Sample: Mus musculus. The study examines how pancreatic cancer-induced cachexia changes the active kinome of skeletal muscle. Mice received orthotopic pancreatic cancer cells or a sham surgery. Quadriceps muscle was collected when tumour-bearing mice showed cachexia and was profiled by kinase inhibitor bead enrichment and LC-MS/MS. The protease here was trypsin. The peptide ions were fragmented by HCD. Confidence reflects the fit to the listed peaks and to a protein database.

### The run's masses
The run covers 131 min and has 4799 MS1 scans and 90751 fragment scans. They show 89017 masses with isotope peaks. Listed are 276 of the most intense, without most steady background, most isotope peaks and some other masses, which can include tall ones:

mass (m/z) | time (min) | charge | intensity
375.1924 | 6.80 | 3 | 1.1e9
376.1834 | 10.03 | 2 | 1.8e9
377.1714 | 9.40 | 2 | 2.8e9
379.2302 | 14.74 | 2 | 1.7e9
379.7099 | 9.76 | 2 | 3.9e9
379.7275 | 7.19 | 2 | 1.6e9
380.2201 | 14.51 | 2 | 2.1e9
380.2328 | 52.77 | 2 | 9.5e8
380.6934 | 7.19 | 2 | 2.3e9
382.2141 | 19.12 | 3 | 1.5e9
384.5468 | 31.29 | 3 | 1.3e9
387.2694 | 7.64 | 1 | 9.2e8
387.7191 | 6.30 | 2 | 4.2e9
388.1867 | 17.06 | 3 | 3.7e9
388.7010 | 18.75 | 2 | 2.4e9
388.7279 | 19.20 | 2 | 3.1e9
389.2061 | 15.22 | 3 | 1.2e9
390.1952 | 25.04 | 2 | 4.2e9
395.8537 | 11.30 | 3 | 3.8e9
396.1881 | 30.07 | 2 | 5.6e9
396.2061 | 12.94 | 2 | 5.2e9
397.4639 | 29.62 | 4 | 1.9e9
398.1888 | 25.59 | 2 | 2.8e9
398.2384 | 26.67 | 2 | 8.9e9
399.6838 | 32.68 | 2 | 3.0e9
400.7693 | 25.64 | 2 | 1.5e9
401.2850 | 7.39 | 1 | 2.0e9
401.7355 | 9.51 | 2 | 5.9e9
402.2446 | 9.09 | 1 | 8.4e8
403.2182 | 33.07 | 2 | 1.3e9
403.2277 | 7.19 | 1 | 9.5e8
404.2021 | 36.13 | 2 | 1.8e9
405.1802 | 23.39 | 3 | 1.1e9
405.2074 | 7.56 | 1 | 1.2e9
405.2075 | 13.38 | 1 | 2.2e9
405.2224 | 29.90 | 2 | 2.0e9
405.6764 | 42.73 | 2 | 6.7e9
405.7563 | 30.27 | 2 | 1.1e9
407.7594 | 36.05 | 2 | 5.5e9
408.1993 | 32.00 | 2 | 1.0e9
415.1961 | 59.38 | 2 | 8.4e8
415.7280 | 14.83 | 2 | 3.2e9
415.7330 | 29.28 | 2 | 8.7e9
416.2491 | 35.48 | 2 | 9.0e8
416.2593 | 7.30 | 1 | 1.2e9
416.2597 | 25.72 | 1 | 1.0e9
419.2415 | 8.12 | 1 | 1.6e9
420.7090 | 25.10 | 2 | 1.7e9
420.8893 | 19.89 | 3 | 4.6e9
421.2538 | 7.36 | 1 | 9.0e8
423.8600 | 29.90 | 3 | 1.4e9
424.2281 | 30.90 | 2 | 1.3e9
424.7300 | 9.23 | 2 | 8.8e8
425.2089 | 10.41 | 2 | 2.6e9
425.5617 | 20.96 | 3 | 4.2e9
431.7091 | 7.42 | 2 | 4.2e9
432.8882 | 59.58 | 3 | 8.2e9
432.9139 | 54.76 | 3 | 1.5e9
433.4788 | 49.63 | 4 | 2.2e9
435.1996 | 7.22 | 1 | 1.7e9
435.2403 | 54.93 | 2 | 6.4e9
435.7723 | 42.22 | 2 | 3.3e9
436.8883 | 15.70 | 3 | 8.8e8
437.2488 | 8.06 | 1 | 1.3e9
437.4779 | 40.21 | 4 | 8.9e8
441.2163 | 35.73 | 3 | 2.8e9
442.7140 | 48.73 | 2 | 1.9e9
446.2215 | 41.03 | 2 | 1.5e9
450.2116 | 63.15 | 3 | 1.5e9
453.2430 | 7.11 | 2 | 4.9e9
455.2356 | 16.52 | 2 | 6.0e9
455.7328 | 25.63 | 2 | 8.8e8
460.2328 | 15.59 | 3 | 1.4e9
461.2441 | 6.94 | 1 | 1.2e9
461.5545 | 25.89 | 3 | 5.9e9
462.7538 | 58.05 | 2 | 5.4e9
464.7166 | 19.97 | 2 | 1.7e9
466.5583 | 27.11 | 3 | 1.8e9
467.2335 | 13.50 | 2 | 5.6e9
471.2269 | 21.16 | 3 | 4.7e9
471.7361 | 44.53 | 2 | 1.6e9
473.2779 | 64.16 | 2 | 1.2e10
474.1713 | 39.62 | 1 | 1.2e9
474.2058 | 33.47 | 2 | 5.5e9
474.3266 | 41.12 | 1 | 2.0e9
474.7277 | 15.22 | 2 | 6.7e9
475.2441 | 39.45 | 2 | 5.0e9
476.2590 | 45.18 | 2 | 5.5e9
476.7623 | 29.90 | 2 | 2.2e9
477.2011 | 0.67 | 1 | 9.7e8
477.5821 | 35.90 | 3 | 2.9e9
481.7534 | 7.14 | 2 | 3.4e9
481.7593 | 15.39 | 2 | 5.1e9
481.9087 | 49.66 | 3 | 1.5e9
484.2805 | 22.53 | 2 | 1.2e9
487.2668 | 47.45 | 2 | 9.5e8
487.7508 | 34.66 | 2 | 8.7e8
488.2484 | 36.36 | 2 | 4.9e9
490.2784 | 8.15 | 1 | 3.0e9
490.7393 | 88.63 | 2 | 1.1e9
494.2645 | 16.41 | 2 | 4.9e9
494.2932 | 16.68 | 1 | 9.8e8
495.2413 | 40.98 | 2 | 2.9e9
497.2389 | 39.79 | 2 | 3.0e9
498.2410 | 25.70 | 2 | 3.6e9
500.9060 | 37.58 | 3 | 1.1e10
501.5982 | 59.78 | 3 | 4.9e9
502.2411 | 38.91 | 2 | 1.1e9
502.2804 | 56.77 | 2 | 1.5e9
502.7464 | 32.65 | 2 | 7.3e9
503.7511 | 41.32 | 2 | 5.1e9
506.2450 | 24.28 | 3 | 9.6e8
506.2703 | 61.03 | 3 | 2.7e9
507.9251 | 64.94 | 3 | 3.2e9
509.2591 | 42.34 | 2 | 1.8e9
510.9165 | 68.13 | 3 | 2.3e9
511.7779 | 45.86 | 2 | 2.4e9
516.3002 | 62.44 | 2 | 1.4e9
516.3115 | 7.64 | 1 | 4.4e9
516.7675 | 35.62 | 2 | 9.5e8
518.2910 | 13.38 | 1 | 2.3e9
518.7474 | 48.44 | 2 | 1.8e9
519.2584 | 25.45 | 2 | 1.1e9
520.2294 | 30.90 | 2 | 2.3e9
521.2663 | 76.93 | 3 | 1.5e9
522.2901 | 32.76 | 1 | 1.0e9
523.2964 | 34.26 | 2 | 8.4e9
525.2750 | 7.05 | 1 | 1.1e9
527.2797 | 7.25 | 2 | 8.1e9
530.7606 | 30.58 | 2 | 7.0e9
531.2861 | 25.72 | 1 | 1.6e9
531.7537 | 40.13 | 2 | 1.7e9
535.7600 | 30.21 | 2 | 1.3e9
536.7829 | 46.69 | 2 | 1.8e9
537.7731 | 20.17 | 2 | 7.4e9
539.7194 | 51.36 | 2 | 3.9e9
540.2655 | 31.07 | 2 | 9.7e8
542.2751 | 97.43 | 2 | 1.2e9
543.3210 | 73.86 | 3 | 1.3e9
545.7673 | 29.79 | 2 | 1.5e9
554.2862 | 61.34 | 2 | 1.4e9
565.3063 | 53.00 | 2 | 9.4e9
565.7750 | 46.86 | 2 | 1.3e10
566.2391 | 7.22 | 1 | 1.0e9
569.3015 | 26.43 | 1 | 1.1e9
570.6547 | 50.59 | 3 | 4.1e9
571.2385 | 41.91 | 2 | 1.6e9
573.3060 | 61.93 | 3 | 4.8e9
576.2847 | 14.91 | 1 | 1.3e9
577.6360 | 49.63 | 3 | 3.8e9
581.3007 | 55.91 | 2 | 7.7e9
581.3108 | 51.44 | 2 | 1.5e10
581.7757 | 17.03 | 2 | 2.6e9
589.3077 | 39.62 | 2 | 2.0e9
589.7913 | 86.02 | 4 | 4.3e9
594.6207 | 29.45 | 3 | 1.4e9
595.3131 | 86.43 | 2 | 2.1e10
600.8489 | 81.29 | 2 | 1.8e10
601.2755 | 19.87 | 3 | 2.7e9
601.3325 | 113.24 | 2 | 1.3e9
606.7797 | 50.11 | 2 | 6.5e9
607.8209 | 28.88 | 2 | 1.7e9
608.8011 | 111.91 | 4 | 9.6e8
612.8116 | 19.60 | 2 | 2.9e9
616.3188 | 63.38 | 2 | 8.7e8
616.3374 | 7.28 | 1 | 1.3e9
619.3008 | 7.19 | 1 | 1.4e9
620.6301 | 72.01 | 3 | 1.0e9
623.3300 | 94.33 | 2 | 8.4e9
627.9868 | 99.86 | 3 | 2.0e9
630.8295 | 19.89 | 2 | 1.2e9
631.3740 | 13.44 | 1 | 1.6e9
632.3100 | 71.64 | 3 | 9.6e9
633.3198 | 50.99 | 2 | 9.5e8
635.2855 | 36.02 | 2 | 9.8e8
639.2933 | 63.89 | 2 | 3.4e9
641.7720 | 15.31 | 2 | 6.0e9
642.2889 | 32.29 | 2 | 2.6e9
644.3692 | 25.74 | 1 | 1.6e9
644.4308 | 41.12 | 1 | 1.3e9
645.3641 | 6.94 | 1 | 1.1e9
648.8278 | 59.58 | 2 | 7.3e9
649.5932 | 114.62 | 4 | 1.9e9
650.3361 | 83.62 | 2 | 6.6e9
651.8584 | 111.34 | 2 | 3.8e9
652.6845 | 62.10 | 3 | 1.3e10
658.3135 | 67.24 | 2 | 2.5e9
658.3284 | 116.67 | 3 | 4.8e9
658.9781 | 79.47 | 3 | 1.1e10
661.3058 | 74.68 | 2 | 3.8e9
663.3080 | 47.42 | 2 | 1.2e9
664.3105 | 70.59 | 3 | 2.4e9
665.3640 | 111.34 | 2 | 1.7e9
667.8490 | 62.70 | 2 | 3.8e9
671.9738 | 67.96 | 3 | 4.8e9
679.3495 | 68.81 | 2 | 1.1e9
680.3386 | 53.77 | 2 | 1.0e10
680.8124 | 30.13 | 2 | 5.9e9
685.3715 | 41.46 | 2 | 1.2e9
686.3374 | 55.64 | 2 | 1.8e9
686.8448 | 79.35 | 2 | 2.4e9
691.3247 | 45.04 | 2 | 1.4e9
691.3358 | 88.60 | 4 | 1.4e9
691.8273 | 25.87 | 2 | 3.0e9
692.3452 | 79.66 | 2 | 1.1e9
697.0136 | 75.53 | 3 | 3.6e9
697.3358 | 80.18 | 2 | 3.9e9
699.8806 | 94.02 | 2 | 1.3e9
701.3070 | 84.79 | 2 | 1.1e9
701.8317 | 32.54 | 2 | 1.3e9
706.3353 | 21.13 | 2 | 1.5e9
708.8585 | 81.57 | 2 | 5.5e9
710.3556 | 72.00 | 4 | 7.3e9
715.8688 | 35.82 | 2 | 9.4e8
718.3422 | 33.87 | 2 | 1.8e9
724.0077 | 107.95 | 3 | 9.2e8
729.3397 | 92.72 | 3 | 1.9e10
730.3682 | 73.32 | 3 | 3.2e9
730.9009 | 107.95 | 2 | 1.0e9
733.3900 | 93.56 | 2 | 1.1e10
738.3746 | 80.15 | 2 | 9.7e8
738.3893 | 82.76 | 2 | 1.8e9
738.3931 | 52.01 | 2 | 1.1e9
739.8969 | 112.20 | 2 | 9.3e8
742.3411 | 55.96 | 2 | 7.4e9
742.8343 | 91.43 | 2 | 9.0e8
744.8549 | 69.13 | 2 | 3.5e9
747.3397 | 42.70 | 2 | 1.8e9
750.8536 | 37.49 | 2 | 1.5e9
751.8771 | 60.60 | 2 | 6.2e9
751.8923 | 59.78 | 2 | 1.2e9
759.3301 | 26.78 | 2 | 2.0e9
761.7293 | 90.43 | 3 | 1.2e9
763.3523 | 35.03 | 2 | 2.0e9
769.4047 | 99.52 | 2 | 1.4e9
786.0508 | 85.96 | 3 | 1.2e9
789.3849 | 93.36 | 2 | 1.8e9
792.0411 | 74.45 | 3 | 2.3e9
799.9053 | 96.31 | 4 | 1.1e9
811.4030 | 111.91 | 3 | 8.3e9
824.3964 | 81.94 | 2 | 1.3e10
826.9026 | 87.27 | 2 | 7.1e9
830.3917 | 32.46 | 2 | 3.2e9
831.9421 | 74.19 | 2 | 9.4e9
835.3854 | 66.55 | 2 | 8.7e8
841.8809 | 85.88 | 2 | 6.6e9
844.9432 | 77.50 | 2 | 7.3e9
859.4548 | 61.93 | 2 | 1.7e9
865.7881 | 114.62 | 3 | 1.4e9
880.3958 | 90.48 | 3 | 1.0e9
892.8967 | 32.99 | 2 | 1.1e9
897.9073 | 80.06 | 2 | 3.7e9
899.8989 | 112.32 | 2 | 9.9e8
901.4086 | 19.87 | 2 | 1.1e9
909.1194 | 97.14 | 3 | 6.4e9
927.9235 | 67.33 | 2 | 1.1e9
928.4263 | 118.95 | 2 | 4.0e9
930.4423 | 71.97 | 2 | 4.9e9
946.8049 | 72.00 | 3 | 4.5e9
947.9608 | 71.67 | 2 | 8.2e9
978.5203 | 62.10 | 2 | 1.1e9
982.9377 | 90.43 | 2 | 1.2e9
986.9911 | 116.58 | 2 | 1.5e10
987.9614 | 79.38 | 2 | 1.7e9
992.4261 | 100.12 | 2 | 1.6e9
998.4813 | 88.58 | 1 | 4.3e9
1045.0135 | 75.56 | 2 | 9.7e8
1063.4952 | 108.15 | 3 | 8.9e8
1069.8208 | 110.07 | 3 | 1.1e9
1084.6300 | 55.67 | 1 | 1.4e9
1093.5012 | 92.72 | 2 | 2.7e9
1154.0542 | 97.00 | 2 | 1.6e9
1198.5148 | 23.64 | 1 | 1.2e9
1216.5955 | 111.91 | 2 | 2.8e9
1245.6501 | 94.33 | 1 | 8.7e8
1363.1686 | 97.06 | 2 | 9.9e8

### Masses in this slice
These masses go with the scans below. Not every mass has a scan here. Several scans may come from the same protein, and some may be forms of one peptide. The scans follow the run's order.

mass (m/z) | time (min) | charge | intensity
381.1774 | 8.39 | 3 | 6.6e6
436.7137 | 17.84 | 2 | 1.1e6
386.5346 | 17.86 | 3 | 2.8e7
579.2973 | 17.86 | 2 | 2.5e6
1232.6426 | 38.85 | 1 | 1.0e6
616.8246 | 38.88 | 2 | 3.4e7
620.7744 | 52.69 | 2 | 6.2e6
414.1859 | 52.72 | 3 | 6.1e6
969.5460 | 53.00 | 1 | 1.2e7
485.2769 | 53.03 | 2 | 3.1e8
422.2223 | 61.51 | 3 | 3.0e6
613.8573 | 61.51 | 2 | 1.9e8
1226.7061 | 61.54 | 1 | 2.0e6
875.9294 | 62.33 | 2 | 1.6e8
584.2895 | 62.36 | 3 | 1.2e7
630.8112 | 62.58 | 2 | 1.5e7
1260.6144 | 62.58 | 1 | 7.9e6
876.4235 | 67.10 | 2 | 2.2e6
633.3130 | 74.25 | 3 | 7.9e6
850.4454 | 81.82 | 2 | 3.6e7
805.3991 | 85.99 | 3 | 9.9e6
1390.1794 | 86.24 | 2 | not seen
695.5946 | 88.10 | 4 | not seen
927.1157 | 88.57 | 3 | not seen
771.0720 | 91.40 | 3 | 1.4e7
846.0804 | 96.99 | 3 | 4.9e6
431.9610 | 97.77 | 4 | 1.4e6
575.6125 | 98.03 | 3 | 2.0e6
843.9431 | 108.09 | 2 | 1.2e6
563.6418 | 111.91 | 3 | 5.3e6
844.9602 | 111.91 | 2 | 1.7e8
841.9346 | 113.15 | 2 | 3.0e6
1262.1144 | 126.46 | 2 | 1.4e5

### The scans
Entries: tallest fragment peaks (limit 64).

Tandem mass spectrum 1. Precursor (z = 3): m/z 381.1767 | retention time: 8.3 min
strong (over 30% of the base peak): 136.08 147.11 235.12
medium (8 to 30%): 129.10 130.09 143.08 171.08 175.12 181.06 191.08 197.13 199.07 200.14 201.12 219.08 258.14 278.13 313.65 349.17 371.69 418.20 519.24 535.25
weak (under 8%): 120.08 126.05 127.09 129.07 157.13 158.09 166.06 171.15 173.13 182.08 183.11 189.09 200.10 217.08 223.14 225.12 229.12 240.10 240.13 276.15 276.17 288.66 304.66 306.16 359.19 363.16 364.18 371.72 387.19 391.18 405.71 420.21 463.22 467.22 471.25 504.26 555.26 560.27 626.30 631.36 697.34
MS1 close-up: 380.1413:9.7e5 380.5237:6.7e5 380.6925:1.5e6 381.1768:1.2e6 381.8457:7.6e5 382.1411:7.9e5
Peaks accounted for: 175.12: y1+ +R, 418.20: y3+ +QD, 555.26: y4+ +H, 278.13: y4++, 626.30: y5+ +A, 313.65: y5++, 697.34: y6+ +A, 349.17: y6++, 405.71: y7++ +L, 463.22: y8++ +D, 217.08: b2+ +ES, 158.09: y1-NH3+, 199.07: b2-H2O+, 189.09: a2+
Ranking: {"ESDLAAHQDR": 0.99}

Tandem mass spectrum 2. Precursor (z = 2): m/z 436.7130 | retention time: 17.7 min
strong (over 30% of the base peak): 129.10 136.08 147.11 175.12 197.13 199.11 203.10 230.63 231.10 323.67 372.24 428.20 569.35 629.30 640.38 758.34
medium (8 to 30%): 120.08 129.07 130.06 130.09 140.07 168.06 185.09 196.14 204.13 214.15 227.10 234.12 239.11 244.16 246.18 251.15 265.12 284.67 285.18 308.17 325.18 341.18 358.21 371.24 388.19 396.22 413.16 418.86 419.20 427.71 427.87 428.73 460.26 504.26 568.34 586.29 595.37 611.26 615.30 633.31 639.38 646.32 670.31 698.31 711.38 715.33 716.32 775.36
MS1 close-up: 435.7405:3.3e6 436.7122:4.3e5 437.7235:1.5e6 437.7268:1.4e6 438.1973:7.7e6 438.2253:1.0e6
Peaks accounted for: 175.12: y1+ +R, 460.26: y3+ +RE, 646.32: y5+ +AD, 323.67: y5++, 775.36: y6+ +E, 388.19: y6++, 227.10: b2+ +PE, 413.16: b4+ +AD, 698.31: b6+ +RE, 629.30: y5-NH3+, 758.34: y6-NH3+, 199.11: a2+, 670.31: a6+, 427.71: precursor-H2O++, 428.20: precursor-NH3++
Ranking: {"PEADRER": 0.80}

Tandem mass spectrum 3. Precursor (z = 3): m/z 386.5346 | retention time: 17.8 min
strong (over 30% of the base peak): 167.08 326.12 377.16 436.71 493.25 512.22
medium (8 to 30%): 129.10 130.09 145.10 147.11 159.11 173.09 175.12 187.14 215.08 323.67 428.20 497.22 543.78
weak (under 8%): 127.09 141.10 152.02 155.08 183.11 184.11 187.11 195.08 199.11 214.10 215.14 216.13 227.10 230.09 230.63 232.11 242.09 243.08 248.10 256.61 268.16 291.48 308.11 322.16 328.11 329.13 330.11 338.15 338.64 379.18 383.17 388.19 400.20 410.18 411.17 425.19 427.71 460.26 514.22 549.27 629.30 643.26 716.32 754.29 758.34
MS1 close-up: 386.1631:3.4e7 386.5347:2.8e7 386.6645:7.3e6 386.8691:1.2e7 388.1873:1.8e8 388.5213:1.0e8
Peaks accounted for: 175.12: y1+ +R, 460.26: y3+ +RE, 230.63: y3++, 323.67: y5++ +AD, 388.19: y6++ +E, 436.71: y7++ +P, 291.48: y7+++, 493.25: y8++ +L, 543.78: y9++ +T, 173.09: b2+ +AT, 629.30: y5-NH3+, 758.34: y6-NH3+, 379.18: y6-H2O++, 427.71: y7-H2O++, 428.20: y7-NH3++, 155.08: b2-H2O+, 268.16: b3-H2O+, 145.10: a2+
Ranking: {"ATLPEADRER": 0.99}

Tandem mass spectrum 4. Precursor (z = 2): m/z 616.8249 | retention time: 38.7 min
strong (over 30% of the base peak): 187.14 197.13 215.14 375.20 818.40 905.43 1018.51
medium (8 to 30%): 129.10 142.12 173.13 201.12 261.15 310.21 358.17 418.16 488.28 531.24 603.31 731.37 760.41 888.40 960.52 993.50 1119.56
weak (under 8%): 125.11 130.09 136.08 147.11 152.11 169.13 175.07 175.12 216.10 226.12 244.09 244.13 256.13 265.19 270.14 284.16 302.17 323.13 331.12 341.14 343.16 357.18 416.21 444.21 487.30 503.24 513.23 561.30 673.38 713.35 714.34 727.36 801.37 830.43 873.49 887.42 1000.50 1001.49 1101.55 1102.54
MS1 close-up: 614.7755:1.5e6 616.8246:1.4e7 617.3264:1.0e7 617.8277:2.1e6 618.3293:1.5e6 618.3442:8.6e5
Peaks accounted for: 147.11: y1+ +K, 261.15: y2+ +N, 375.20: y3+ +N, 488.28: y4+ +I, 603.31: y5+ +D, 731.37: y6+ +Q, 818.40: y7+ +S, 905.43: y8+ +S, 1018.51: y9+ +L, 1119.56: y10+ +T, 215.14: b2+ +IT, 129.10: y1-H2O+, 130.09: y1-NH3+, 244.13: y2-NH3+, 358.17: y3-NH3+, 713.35: y6-H2O+, 714.34: y6-NH3+, 801.37: y7-NH3+, 887.42: y8-H2O+, 888.40: y8-NH3+, 444.21: y8-H2O++, 1000.50: y9-H2O+, 1001.49: y9-NH3+, 1101.55: y10-H2O+, 1102.54: y10-NH3+, 197.13: b2-H2O+, 310.21: b3-H2O+, 727.36: b7-H2O+, 187.14: a2+, 173.13: internal LS-CO, 175.07: internal SS, 201.12: internal LS, 216.10: internal SQ, 244.09: internal QD, 284.16: internal TLS-H2O, 302.17: internal TLS, 331.12: internal SQD, 343.16: internal DIN, 357.18: internal QDI, 416.21: internal LSSQ, 418.16: internal SSQD
Ranking: {"ITLSSQDINNK": 0.99}

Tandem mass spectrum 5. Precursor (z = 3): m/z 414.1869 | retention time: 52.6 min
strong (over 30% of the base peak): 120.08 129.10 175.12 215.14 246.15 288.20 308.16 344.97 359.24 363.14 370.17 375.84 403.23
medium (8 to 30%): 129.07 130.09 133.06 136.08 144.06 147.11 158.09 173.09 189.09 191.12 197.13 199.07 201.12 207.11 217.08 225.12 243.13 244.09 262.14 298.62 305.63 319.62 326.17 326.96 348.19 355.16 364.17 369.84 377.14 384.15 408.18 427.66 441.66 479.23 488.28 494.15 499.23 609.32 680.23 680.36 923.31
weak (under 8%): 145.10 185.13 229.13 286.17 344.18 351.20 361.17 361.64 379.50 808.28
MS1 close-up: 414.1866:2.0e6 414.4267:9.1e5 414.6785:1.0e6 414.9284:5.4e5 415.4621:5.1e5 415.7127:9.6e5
Peaks accounted for: 175.12: y1+ +R, 246.15: y2+ +A, 359.24: y3+ +L, 488.28: y4+ +E, 499.23: y8++, 375.84: y9+++ +Q, 244.09: b2+ +DQ, 158.09: y1-NH3+, 229.13: y2-NH3+, 319.62: y5-NH3++, 408.18: precursor-H2O+++
Ranking: {"DQTLQEELAR and a calcium ion in place of two protons (+37.947 Da), position not fixed by the fragments": 0.90}

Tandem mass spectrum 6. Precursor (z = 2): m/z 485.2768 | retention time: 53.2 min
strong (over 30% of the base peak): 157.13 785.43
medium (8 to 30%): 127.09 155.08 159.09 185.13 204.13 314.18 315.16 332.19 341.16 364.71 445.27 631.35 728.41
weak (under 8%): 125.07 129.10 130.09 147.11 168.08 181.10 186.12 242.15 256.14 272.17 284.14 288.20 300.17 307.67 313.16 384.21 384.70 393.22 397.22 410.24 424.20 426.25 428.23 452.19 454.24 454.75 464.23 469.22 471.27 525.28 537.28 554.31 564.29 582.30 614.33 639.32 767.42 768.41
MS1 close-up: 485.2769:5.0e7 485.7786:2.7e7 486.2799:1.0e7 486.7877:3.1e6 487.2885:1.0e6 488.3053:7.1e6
Peaks accounted for: 147.11: y1+ +K, 204.13: y2+ +G, 332.19: y3+ +Q, 445.27: y4+ +I, 631.35: y5+ +W, 728.41: y6+ +P, 364.71: y6++, 785.43: y7+ +G, 393.22: y7++, 185.13: b2+ +AI, 242.15: b3+ +G, 525.28: b5+ +PW, 129.10: y1-H2O+, 130.09: y1-NH3+, 186.12: y2-H2O+, 314.18: y3-H2O+, 315.16: y3-NH3+, 614.33: y5-NH3+, 307.67: y5-NH3++, 384.70: y7-NH3++, 157.13: a2+, 127.09: internal GP-CO, 155.08: internal GP, 256.14: internal PW-CO, 272.17: internal WI-CO, 284.14: internal PW, 300.17: internal WI, 341.16: internal GPW, 397.22: internal PWI, 428.23: internal WIQ, 454.24: internal IGPW, 582.30: internal PWIQG, 159.09: Imm-W
Ranking: {"AIGPWIQGK": 0.99}

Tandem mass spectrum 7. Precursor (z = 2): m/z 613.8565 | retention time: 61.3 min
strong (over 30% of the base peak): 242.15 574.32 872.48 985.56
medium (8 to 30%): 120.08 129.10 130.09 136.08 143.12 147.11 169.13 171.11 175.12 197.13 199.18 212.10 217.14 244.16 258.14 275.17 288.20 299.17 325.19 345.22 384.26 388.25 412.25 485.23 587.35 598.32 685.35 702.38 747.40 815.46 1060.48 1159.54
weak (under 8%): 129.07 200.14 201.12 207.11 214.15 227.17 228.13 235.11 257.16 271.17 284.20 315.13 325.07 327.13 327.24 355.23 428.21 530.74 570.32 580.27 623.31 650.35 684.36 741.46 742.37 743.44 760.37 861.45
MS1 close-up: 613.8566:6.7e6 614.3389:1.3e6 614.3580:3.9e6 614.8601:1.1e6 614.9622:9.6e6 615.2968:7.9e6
Peaks accounted for: 147.11: y1+ +K, 275.17: y2+ +Q, 388.25: y3+ +I, 574.32: y5+ +GE, 702.38: y6+ +Q, 815.46: y7+ +I, 872.48: y8+ +G, 985.56: y9+ +L, 129.07: b2+ +GA, 242.15: b3+ +I, 355.23: b4+ +L, 412.25: b5+ +G, 129.10: y1-H2O+, 130.09: y1-NH3+, 257.16: y2-H2O+, 258.14: y2-NH3+, 684.36: y6-H2O+, 685.35: y6-NH3+, 214.15: a3+, 327.24: a4+, 384.26: a5+, 143.12: internal LG-CO, 171.11: internal LG, 199.18: internal IL-CO, 227.17: internal IL, 284.20: internal ILG, 299.17: internal GIQ, 315.13: internal QGE, 428.21: internal IQGE
Ranking: {"GAILGIQGEIQK": 0.99}

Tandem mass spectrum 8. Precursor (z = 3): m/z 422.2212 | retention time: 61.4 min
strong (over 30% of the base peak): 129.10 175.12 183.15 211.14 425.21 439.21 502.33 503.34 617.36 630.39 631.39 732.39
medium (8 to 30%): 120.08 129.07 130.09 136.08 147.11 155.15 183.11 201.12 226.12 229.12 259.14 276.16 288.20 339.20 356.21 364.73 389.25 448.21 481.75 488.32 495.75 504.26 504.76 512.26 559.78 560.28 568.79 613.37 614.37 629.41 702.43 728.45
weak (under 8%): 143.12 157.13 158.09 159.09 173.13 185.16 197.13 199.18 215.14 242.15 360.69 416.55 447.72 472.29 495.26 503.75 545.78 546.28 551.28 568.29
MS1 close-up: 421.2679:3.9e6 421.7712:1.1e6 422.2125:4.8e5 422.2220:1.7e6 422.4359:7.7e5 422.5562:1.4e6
Peaks accounted for: no ion series assigned
Ranking: not identified

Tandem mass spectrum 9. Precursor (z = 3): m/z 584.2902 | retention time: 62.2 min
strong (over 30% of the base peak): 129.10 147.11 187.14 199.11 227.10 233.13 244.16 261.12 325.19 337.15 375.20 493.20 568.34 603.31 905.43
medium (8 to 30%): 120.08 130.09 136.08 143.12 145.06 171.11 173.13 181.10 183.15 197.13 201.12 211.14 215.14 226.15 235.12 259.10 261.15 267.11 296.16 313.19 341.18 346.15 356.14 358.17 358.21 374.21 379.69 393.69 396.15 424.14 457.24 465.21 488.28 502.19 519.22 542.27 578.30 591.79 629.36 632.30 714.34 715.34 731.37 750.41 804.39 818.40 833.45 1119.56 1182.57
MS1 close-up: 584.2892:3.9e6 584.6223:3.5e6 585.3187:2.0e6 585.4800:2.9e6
Against scan 4, the neutral mass is about 518.21 Da heavier. Shared peaks include scan 4's y2+, y3+, y4+, y5+, y6+, y7+, y8+ and y10+.
Peaks accounted for: 147.11: y1+ +K, 261.15: y2+ +N, 375.20: y3+ +N, 488.28: y4+ +I, 603.31: y5+ +D, 731.37: y6+ +Q, 818.40: y7+ +S, 905.43: y8+ +S, 1119.56: y10+ +TL, 145.06: b2+ +SG, 259.10: b3+ +N, 519.22: b5+ +PY, 632.30: b6+ +I, 129.10: y1-H2O+, 130.09: y1-NH3+, 358.17: y3-NH3+, 714.34: y6-NH3+, 502.19: b5-NH3+, 715.34: b7-H2O+, 374.21: internal PYI, 136.08: Imm-Y
Ranking: {"SGNPYITLSSQDINNK": 0.99}

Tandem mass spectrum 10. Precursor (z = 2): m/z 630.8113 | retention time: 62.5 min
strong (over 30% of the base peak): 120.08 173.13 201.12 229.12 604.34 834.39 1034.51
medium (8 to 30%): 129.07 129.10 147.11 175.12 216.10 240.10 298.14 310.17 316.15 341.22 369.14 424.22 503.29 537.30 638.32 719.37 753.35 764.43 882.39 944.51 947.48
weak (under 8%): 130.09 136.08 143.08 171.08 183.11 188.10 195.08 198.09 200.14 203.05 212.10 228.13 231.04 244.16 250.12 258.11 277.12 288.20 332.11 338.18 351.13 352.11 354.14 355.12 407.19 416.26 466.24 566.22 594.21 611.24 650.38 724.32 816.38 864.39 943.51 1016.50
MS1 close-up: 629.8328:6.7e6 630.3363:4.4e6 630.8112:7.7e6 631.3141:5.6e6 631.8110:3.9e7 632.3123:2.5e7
Peaks accounted for: 147.11: y1+ +K, 310.17: y2+ +Y, 424.22: y3+ +N, 537.30: y4+ +I, 650.38: y5+ +I, 764.43: y6+ +N, 240.10: b2+ +[Gln->pyro-Glu]-QQ, 369.14: b3+ +E, 611.24: b5+ +QN, 724.32: b6+ +I, 129.10: y1-H2O+, 130.09: y1-NH3+, 407.19: y3-NH3+, 351.13: b3-H2O+, 352.11: b3-NH3+, 594.21: b5-NH3+, 212.10: a2+, 136.08: Imm-Y
Ranking: {"[Gln->pyro-Glu]-QQEQNIINYK": 0.99}

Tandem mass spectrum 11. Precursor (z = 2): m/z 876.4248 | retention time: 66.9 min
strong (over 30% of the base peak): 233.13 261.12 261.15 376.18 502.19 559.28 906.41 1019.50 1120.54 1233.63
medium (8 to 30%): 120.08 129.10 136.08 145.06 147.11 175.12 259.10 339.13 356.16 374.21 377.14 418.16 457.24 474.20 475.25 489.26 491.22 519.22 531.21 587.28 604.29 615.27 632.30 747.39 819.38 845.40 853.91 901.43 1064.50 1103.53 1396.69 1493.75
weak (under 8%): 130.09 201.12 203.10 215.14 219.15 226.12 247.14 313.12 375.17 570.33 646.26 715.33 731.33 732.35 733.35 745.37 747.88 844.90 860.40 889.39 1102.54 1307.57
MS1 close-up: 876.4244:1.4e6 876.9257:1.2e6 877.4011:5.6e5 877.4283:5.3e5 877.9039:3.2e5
Against scan 9, this peptide measures about 0.99 Da heavier. Recurring here: that scan's b2+, b3+, b5+, b6+, y1+ and y2+. Shifted by that mass: that scan's y3+ to 376.18, y4+ to 489.26, y5+ to 604.29, y6+ to 732.35, y7+ to 819.38.
Peaks accounted for: 147.11: y1+ +K, 261.15: y2+ +N, 376.18: y3+ +N[Deamidated], 489.26: y4+ +I, 604.29: y5+ +D, 732.35: y6+ +Q, 819.38: y7+ +S, 906.41: y8+ +S, 1019.50: y9+ +L, 1120.54: y10+ +T, 1233.63: y11+ +I, 1396.69: y12+ +Y, 1493.75: y13+ +P, 145.06: b2+ +SG, 259.10: b3+ +N, 356.16: b4+ +P, 519.22: b5+ +Y, 632.30: b6+ +I, 733.35: b7+ +T, 129.10: y1-H2O+, 130.09: y1-NH3+, 889.39: y8-NH3+, 1102.54: y10-H2O+, 339.13: b4-NH3+, 502.19: b5-NH3+, 615.27: b6-NH3+, 715.33: b7-H2O+, 491.22: a5+, 201.12: internal LS, 215.14: internal IT, 233.13: internal PY-CO, 261.12: internal PY, 374.21: internal PYI, 375.17: internal NPY, 418.16: internal SSQD, 475.25: internal PYIT, 136.08: Imm-Y
Ranking: {"SGNPYITLSSQDIN[Deamidated]NK": 0.95}

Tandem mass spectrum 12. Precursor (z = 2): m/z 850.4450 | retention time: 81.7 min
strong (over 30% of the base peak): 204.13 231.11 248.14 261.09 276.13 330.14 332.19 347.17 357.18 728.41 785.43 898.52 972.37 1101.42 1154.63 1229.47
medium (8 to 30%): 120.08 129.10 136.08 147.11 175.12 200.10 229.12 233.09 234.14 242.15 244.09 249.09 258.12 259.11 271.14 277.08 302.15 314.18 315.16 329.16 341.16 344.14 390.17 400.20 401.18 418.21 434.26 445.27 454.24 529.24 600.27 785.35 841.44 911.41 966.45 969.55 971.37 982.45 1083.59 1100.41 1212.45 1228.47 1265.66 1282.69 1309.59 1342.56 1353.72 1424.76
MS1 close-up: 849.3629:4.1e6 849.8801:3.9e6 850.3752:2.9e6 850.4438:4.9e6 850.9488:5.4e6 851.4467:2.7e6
Relative to scan 6, this peptide measures about 730.34 Da heavier. Recurring here: scan 6's y1+, y2+, y3+, y4+, y6+ and y7+.
Peaks accounted for: 147.11: y1+ +K, 204.13: y2+ +G, 332.19: y3+ +Q, 445.27: y4+ +I, 728.41: y6+ +PW, 785.43: y7+ +G, 898.52: y8+ +I, 969.55: y9+ +A, 1083.59: y10+ +N, 1154.63: y11+ +A, 1282.69: y12+ +Q, 1353.72: y13+ +A, 1424.76: y14+ +A, 276.13: b2+ +QF, 347.17: b3+ +A, 418.21: b4+ +A, 129.10: y1-H2O+, 314.18: y3-H2O+, 315.16: y3-NH3+, 1265.66: y12-NH3+, 258.12: b2-H2O+, 259.11: b2-NH3+, 329.16: b3-H2O+, 330.14: b3-NH3+, 400.20: b4-H2O+, 401.18: b4-NH3+, 529.24: b5-NH3+, 600.27: b6-NH3+, 785.35: b8-NH3+, 248.14: a2+, 841.44: precursor-H2O++, 200.10: internal AQ, 242.15: internal IQ, 271.14: internal AAQ, 341.16: internal GPW, 454.24: internal IGPW, 120.08: Imm-F
Ranking: {"QFAAQANAIGPWIQGK": 0.99}
Likely also present: M[Oxidation]EIDDLASNMETVSK, charge 2, m/z 849.88; its peaks: 234.14: y2+, 277.08: b2+, 390.17: b3+, 434.26: y4+, 966.45: y9+, 1309.59: y12+

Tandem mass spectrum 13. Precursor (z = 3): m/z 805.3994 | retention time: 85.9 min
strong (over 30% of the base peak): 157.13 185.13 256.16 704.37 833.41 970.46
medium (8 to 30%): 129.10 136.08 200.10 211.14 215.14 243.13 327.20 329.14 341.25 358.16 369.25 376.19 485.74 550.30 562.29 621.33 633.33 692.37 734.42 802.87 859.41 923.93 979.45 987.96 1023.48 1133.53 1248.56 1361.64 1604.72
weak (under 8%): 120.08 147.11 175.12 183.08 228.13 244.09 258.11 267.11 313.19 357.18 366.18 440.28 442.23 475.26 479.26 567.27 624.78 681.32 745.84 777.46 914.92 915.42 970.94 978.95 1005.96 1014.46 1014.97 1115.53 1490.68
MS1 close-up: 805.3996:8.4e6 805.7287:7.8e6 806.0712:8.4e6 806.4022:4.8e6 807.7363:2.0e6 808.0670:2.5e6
Peaks accounted for: 175.12: y1+ +R, 376.19: y3+ +NS, 475.26: y4+ +V, 562.29: y5+ +S, 633.33: y6+ +A, 704.37: y7+ +A, 833.41: y8+ +E, 970.46: y9+ +H, 485.74: y9++, 1133.53: y10+ +Y, 567.27: y10++, 1248.56: y11+ +D, 624.78: y11++, 1361.64: y12+ +L, 681.32: y12++, 1490.68: y13+ +E, 745.84: y13++, 1604.72: y14+ +N, 802.87: y14++, 859.41: y15++ +L, 923.93: y16++ +E, 987.96: y17++ +Q, 1023.48: y18++ +A, 1115.53: y20++ +AL, 185.13: b2+ +IA, 256.16: b3+ +A, 369.25: b4+ +L, 440.28: b5+ +A, 914.92: y16-H2O++, 915.42: y16-NH3++, 978.95: y17-H2O++, 979.45: y17-NH3++, 1014.46: y18-H2O++, 1014.97: y18-NH3++, 157.13: a2+, 341.25: a4+, 200.10: internal AQ, 215.14: internal EL-CO, 228.13: internal LN, 243.13: internal EL, 244.09: internal NE, 258.11: internal QE, 267.11: internal HE, 313.19: internal LAQ, 327.20: internal AALA, 329.14: internal AQE, 357.18: internal ELN, 358.16: internal ELD, 442.23: internal LAQE, 136.08: Imm-Y
Ranking: {"IAALAQELNELDYHEAASVNSR": 0.99}

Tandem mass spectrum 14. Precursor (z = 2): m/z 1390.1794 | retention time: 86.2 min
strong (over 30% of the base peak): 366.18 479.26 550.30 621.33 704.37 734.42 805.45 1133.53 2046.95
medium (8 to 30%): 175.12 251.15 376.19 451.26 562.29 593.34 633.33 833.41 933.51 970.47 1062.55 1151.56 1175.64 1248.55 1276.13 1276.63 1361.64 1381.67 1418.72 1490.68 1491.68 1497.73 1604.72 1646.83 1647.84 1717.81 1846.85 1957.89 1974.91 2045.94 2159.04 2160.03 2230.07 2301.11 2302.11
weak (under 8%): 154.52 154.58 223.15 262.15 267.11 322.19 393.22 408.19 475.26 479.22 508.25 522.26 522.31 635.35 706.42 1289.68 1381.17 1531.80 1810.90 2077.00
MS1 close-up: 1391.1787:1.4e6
Relative to scan 13, the neutral mass is about 365.17 Da heavier. Shared peaks include scan 13's y7+, y8+, y9+, y10+, y11+, y12+, y13+ and y14+. Shifted by that mass: that scan's b2+ to 550.30 (b5+ here), b3+ to 621.33 (b6+ here), b4+ to 734.42 (b7+ here), b5+ to 805.45 (b8+ here).
Peaks accounted for: 175.12: y1+ +R, 262.15: y2+ +S, 376.19: y3+ +N, 475.26: y4+ +V, 562.29: y5+ +S, 633.33: y6+ +A, 704.37: y7+ +A, 833.41: y8+ +E, 970.47: y9+ +H, 1133.53: y10+ +Y, 1248.55: y11+ +D, 1361.64: y12+ +L, 1490.68: y13+ +E, 1604.72: y14+ +N, 1717.81: y15+ +L, 1846.85: y16+ +E, 1974.91: y17+ +Q, 2045.94: y18+ +A, 2159.04: y19+ +L, 2230.07: y20+ +A, 2301.11: y21+ +A, 1276.13: y23++ +HI, 366.18: b3+ +VEH, 479.26: b4+ +I, 550.30: b5+ +A, 621.33: b6+ +A, 734.42: b7+ +L, 805.45: b8+ +A, 933.51: b9+ +Q, 1062.55: b10+ +E, 1175.64: b11+ +L, 1289.68: b12+ +N, 1418.72: b13+ +E, 1531.80: b14+ +L, 1646.83: b15+ +D, 1957.89: y17-NH3+, 451.26: a4+, 593.34: a6+, 706.42: a7+, 1381.17: precursor-H2O++, 1381.67: precursor-NH3++, 223.15: internal HI-CO, 251.15: internal HI, 267.11: internal EH, 322.19: internal HIA, 393.22: internal HIAA, 1276.63: y23++ M+1, 1491.68: y13+ M+1, 1647.84: b15+ M+1, 2046.95: y18+ M+1, 2160.03: y19+ M+1, 2302.11: y21+ M+1
Ranking: {"VEHIAALAQELNELDYHEAASVNSR": 0.99}

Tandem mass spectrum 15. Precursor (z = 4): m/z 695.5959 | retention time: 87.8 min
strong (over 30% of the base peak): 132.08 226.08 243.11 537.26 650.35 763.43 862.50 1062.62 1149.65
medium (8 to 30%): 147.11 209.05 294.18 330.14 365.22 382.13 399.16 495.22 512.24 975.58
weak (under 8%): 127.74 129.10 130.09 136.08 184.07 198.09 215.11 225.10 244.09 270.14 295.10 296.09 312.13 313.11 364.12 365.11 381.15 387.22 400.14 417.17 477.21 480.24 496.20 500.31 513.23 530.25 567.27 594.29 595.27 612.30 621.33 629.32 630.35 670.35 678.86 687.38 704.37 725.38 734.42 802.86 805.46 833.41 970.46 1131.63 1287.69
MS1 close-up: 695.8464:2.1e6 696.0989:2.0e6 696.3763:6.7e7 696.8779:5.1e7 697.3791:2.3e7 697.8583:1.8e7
The same neutral mass as scan 14, in a different charge state, but 2 min later. The peaks in common include scan 14's b6+, b7+, b8+, y7+, y8+ and y9+.
Peaks accounted for: 704.37: y7+, 833.41: y8+ +E, 970.46: y9+ +H, 567.27: y10++ +Y, 802.86: y14++, 621.33: b6+, 734.42: b7+ +L, 805.46: b8+ +A, 136.08: Imm-Y
Ranking: {"VEHIAALAQELNELDYHEAASVNSR": 0.90}
Likely also present: NQSSLVLIGDAFK, charge 2, m/z 696.38; its peaks: 147.11: y1+, 243.11: b2+, 294.18: y2+, 330.14: b3+, 365.22: y3+, 417.17: b4+, 480.24: y4+, 530.25: b5+, 537.26: y5+, 629.32: b6+, 650.35: y6+, 763.43: y7+, 862.50: y8+, 975.58: y9+, 1062.62: y10+, 1149.65: y11+

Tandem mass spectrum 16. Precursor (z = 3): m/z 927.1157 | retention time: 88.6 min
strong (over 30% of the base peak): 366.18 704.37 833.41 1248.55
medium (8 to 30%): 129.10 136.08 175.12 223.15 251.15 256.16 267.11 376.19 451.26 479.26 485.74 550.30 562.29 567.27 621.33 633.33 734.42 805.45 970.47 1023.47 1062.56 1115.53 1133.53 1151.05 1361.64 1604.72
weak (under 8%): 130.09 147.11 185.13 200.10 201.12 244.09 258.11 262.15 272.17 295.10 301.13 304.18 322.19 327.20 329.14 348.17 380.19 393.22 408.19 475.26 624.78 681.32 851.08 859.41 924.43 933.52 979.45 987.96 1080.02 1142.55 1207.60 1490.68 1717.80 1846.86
The same neutral mass as scan 14, in a different charge state, but 2 min later. Shared peaks include scan 14's y9+, y10+, y11+, y12+, y13+, y14+, y15+ and y16+.
Peaks accounted for: 175.12: y1+ +R, 262.15: y2+ +S, 376.19: y3+ +N, 475.26: y4+ +V, 562.29: y5+ +S, 633.33: y6+ +A, 704.37: y7+ +A, 833.41: y8+ +E, 970.47: y9+ +H, 485.74: y9++, 1133.53: y10+ +Y, 567.27: y10++, 1248.55: y11+ +D, 624.78: y11++, 1361.64: y12+ +L, 681.32: y12++, 1490.68: y13+ +E, 1604.72: y14+ +N, 1717.80: y15+ +L, 859.41: y15++, 1846.86: y16+ +E, 987.96: y17++ +Q, 1023.47: y18++ +A, 1080.02: y19++ +L, 1115.53: y20++ +A, 1151.05: y21++ +A, 1207.60: y22++ +I, 851.08: y23+++ +H, 366.18: b3+ +VEH, 479.26: b4+ +I, 550.30: b5+ +A, 621.33: b6+ +A, 734.42: b7+ +L, 805.45: b8+ +A, 933.52: b9+ +Q, 1062.56: b10+ +E, 979.45: y17-NH3++, 1142.55: y21-NH3++, 348.17: b3-H2O+, 201.12: a2+, 451.26: a4+, 185.13: internal IA, 200.10: internal AQ, 223.15: internal HI-CO, 244.09: internal NE, 251.15: internal HI, 256.16: internal IAA, 258.11: internal QE, 267.11: internal EH, 301.13: internal YH, 322.19: internal HIA, 327.20: internal AALA, 329.14: internal AQE, 380.19: internal EHI, 393.22: internal HIAA, 136.08: Imm-Y
Ranking: {"VEHIAALAQELNELDYHEAASVNSR": 0.90}

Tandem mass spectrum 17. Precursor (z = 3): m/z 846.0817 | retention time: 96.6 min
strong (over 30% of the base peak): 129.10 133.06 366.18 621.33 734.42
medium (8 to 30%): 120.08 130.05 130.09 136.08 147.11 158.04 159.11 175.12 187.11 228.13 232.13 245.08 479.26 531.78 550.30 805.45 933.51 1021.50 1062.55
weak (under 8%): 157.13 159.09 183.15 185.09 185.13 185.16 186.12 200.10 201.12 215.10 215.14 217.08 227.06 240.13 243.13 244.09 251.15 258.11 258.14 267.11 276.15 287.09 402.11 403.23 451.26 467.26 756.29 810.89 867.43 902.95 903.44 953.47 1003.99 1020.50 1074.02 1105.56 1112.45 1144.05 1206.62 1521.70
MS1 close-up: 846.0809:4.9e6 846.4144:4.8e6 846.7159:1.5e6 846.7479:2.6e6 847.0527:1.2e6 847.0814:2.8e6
Relative to scan 16, this peptide measures about 243.10 Da lighter. Shared peaks include scan 16's b3+, b4+, b5+, b6+, b7+, b8+, b9+ and b10+.
Peaks accounted for: 133.06: y1+ +N, 232.13: y2+ +V, 366.18: b3+ +VEH, 479.26: b4+ +I, 240.13: b4++, 550.30: b5+ +A, 621.33: b6+ +A, 734.42: b7+ +L, 805.45: b8+ +A, 403.23: b8++, 933.51: b9+ +Q, 467.26: b9++, 1062.55: b10+ +E, 531.78: b10++, 1074.02: b19++, 215.10: y2-NH3+, 1144.05: b21-H2O++, 201.12: a2+, 451.26: a4+, 157.13: internal IA-CO, 159.11: internal SV-CO, 185.13: internal IA, 187.11: internal SV, 200.10: internal AQ, 215.14: internal EL-CO, 228.13: internal LN, 243.13: internal EL, 244.09: internal NE, 251.15: internal HI, 258.11: internal QE, 258.14: internal ASV, 267.11: internal EH, 136.08: Imm-Y
Ranking: {"VEHIAALAQELNELDYHEAASVN": 0.99}

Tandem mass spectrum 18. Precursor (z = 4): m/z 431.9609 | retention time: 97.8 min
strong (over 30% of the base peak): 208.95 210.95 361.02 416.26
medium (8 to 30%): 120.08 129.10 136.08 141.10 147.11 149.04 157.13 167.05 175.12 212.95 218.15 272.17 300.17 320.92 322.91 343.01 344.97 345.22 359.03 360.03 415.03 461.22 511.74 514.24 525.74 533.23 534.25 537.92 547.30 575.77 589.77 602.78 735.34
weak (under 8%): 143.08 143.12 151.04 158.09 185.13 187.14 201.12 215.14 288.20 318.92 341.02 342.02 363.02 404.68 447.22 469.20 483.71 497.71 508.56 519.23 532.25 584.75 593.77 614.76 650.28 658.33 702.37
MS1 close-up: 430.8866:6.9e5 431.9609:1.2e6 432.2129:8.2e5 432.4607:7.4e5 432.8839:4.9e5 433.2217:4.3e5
Peaks accounted for: 175.12: y1+ +R, 288.20: y2+ +L, 345.22: y3+ +G, 416.26: y4+ +A, 547.30: y5+ +M, 614.76: y11++, 650.28: y12++ +A, 735.34: y14++ +GL, 185.13: b2+ +LA, 158.09: y1-NH3+, 658.33: y6-NH3+, 157.13: a2+
Ranking: {"LAAGLAGSLEEQMAGLR plus a calcium ion in place of two protons (+37.947 Da), site not determined": 0.90}

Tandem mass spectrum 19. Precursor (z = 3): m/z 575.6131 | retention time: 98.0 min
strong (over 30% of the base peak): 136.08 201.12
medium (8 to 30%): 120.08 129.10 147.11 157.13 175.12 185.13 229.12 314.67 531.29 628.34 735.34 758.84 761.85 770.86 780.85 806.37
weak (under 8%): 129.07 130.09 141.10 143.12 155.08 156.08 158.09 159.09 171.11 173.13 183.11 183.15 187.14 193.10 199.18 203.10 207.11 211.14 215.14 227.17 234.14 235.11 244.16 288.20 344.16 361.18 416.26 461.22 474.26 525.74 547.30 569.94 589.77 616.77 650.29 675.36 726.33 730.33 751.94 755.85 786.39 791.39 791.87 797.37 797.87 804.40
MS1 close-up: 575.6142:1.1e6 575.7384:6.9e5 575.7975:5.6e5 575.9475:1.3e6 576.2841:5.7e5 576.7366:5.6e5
Same neutral mass as scan 18, in a different charge state and at about the same time. Recurring here: that scan's b2+, y1+, y2+, y4+, y5+, y12++ and y14++.
Peaks accounted for: 175.12: y1+ +R, 288.20: y2+ +L, 416.26: y4+ +AG, 547.30: y5+ +M, 675.36: y6+ +Q, 804.40: y7+ +E, 650.29: y12++, 735.34: y14++ +GL, 770.86: y15++ +A, 806.37: y16++ +A, 185.13: b2+ +LA, 158.09: y1-NH3+, 786.39: y7-H2O+, 726.33: y14-H2O++, 761.85: y15-H2O++, 797.37: y16-H2O++, 797.87: y16-NH3++, 157.13: a2+, 569.94: precursor-NH3+++
Ranking: {"LAAGLAGSLEEQMAGLR plus a calcium ion in place of two protons (+37.947 Da), site not determined": 0.90}

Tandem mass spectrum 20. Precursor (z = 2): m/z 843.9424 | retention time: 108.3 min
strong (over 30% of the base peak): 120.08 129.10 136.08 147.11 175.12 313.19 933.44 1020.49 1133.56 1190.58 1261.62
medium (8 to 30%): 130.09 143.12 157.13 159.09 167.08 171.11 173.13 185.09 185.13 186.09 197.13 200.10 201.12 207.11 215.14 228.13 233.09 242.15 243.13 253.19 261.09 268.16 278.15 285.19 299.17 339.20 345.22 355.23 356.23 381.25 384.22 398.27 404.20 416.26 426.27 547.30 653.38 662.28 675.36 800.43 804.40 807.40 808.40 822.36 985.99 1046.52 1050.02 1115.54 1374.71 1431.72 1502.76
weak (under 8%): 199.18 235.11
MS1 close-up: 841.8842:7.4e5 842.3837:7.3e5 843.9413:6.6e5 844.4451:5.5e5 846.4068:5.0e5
Relative to scan 18, the neutral mass is about 37.94 Da lighter. Shared peaks include that scan's b2+, y1+, y3+, y4+ and y5+.
Peaks accounted for: 175.12: y1+ +R, 345.22: y3+ +GL, 416.26: y4+ +A, 547.30: y5+ +M, 675.36: y6+ +Q, 804.40: y7+ +E, 933.44: y8+ +E, 1046.52: y9+ +L, 1133.56: y10+ +S, 1190.58: y11+ +G, 1261.62: y12+ +A, 1374.71: y13+ +L, 1431.72: y14+ +G, 1502.76: y15+ +A, 185.13: b2+ +LA, 313.19: b4+ +AG, 426.27: b5+ +L, 1115.54: y10-H2O+, 157.13: a2+, 285.19: a4+, 398.27: a5+, 143.12: internal GL-CO, 171.11: internal GL, 173.13: internal SL-CO, 200.10: internal AAG, 201.12: internal SL, 215.14: internal LE-CO, 242.15: internal AGL, 243.13: internal LE, 299.17: internal GLAG
Ranking: {"LAAGLAGSLEEQMAGLR": 0.99}

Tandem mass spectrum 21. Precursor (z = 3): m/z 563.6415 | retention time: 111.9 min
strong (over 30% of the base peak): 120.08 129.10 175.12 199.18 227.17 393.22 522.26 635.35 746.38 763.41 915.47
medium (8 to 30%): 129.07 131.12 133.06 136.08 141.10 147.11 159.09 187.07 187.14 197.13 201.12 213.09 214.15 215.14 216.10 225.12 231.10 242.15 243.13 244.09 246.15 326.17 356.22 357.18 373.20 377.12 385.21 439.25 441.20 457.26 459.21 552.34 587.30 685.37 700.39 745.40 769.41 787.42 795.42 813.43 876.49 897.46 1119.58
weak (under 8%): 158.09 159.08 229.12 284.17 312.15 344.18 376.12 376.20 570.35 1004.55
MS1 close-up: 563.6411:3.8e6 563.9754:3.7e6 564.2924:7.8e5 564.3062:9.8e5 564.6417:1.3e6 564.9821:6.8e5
Peaks accounted for: 175.12: y1+ +R, 246.15: y2+ +A, 393.22: y3+ +F, 522.26: y4+ +E, 635.35: y5+ +L, 763.41: y6+ +Q, 876.49: y7+ +L, 1004.55: y8+ +Q, 1119.58: y9+ +D, 227.17: b2+ +LL, 356.22: b3+ +E, 457.26: b4+ +T, 570.35: b5+ +I, 685.37: b6+ +D, 813.43: b7+ +Q, 158.09: y1-NH3+, 376.20: y3-NH3+, 745.40: y6-H2O+, 746.38: y6-NH3+, 373.20: y6-H2O++, 439.25: b4-H2O+, 552.34: b5-H2O+, 795.42: b7-H2O+, 199.18: a2+, 187.14: internal TI-CO, 197.13: internal TI-H2O, 201.12: internal ID-CO, 213.09: internal ET-H2O, 214.15: internal QL-CO, 215.14: internal TI, 216.10: internal DQ-CO, 225.12: internal LE-H2O, 229.12: internal ID, 231.10: internal ET, 242.15: internal QL, 243.13: internal LE, 244.09: internal DQ, 326.17: internal LET-H2O, 344.18: internal LET, 357.18: internal IDQ, 459.21: internal ETID, 120.08: Imm-F
Ranking: {"LLETIDQLQLEFAR": 0.99}

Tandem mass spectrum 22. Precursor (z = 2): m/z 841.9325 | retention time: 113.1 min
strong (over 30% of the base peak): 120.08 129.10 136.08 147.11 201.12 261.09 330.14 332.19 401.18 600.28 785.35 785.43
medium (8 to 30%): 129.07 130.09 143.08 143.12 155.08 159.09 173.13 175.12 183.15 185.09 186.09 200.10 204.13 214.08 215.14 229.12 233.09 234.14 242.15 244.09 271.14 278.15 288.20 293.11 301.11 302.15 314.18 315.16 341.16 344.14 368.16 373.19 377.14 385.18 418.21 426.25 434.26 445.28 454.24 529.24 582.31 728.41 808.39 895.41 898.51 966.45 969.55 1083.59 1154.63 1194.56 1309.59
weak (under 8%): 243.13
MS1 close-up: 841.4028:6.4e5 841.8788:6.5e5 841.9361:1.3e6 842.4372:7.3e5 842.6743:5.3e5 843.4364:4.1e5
Relative to scan 12, this peptide measures about 17.03 Da lighter. The peaks in common include that scan's y3+, y4+, y6+, y7+, y8+, y9+, y10+ and y11+. Moved by the same mass: that scan's b3+ to 330.14, b4+ to 401.18.
Peaks accounted for: 147.11: y1+ +K, 204.13: y2+ +G, 332.19: y3+ +Q, 445.28: y4+ +I, 728.41: y6+ +PW, 785.43: y7+ +G, 898.51: y8+ +I, 969.55: y9+ +A, 1083.59: y10+ +N, 1154.63: y11+ +A, 330.14: b3+ +[Gln->pyro-Glu]-QFA, 401.18: b4+ +A, 529.24: b5+ +Q, 600.28: b6+ +A, 785.35: b8+ +NA, 129.10: y1-H2O+, 130.09: y1-NH3+, 314.18: y3-H2O+, 315.16: y3-NH3+, 302.15: a3+, 373.19: a4+, 143.08: internal AA, 155.08: internal GP, 186.09: internal AN, 200.10: internal AQ, 242.15: internal IQ, 271.14: internal AAQ, 341.16: internal GPW, 385.18: internal AQAN, 418.21: internal FAAQ, 454.24: internal IGPW, 120.08: Imm-F, 159.09: Imm-W
Ranking: {"[Gln->pyro-Glu]-QFAAQANAIGPWIQGK": 0.99}

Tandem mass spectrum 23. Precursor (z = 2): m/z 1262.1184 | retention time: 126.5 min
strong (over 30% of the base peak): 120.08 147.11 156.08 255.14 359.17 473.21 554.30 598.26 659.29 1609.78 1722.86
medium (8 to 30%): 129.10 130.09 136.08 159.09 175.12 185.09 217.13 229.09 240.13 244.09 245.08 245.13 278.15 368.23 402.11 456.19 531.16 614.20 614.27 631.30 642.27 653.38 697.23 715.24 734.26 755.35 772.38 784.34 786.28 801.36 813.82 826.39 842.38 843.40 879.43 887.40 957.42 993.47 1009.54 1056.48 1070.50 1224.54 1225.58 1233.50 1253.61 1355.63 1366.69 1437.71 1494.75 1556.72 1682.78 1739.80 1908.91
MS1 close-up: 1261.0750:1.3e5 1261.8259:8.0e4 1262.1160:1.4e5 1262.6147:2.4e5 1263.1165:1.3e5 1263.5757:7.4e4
Peaks accounted for: 156.08: y1+ +H, 255.14: y2+ +V, 368.23: y3+ +L, 554.30: y4+ +W, 653.38: y5+ +V, 1009.54: y8+ +LQD, 1253.61: y10+ +ED, 1366.69: y11+ +I, 1494.75: y13+ +GA, 1609.78: y14+ +D, 1722.86: y15+ +L, 240.13: b3+ +AAP, 801.36: b7+, 879.43: y7-NH3+, 598.26: b6-NH3+, 784.34: b7-NH3+, 217.13: internal PF-CO, 229.09: internal NN, 244.09: internal QD, 245.08: internal ED, 245.13: internal PF, 359.17: internal PFN, 473.21: internal PFNN, 659.29: internal PFNNW, 772.38: internal PFNNWL, 120.08: Imm-F, 159.09: Imm-W
Ranking: {"AAPFNNWLDGAIEDLQDVWLVH": 0.99}

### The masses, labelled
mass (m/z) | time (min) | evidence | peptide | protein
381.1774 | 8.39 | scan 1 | ESDLAAHQDR | Actn3 (or a close relative)
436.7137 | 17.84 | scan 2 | PEADRER (uncertain) | Actn3, if the peptide is right
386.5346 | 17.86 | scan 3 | ATLPEADRER | Actn3
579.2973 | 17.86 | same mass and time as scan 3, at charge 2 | ATLPEADRER | Actn3
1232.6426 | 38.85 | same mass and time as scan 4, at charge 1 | ITLSSQDINNK | Actn3
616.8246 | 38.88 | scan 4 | ITLSSQDINNK | Actn3
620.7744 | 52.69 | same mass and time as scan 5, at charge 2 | DQTLQEELAR with a calcium ion in place of two protons (+37.947 Da) (unlocalised) | Actn3
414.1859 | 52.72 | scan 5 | DQTLQEELAR and a calcium ion in place of two protons (+37.947 Da), position not fixed by the fragments | Actn3
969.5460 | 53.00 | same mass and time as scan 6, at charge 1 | AIGPWIQGK | Actn3
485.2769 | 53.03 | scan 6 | AIGPWIQGK | Actn3
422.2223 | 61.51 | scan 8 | unknown | -
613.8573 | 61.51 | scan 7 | GAILGIQGEIQK | Actn3
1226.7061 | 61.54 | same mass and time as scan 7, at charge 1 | GAILGIQGEIQK | Actn3
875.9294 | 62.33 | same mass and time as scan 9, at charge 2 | SGNPYITLSSQDINNK | Actn3
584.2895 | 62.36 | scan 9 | SGNPYITLSSQDINNK | Actn3
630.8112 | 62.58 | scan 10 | [Gln->pyro-Glu]-QQEQNIINYK | Actn3
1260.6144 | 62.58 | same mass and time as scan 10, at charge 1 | [Gln->pyro-Glu]-QQEQNIINYK | Actn3
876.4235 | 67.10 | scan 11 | SGNPYITLSSQDIN[Deamidated]NK | Actn3
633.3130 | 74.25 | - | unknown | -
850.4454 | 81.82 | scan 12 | QFAAQANAIGPWIQGK | Actn3
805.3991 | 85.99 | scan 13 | IAALAQELNELDYHEAASVNSR | Actn3
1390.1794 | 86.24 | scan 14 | VEHIAALAQELNELDYHEAASVNSR | Actn3
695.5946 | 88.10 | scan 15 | VEHIAALAQELNELDYHEAASVNSR | Actn3
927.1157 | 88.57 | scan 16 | VEHIAALAQELNELDYHEAASVNSR | Actn3
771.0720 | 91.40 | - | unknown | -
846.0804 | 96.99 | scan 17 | VEHIAALAQELNELDYHEAASVN | Actn3
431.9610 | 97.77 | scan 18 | LAAGLAGSLEEQMAGLR with a calcium ion in place of two protons (+37.947 Da); the site is not settled | Actn3
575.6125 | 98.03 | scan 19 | LAAGLAGSLEEQMAGLR with a calcium ion in place of two protons (+37.947 Da); the site is not settled | Actn3
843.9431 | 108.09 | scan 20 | LAAGLAGSLEEQMAGLR | Actn3
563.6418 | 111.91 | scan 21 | LLETIDQLQLEFAR | Actn3
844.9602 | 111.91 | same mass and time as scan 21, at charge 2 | LLETIDQLQLEFAR | Actn3
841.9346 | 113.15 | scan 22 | [Gln->pyro-Glu]-QFAAQANAIGPWIQGK | Actn3
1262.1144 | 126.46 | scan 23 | AAPFNNWLDGAIEDLQDVWLVH | Actn3

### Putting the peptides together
- Scans 1, 3, 4, 5, 6, 7, 9, 10, 11, 12, 13, 14, 15, 16, 17, 18, 19, 20, 21, 22 and 23: 15 peptides of Alpha-actinin-3 (Actn3, O88990). These scans cover residues 454-488, 516-529, 531-552, 569-590, 601-616, 628-637, 647-662 and 669-695 of its 900 residues. 1 of the peptides could also come from a close relative. Scan 2 may belong here too.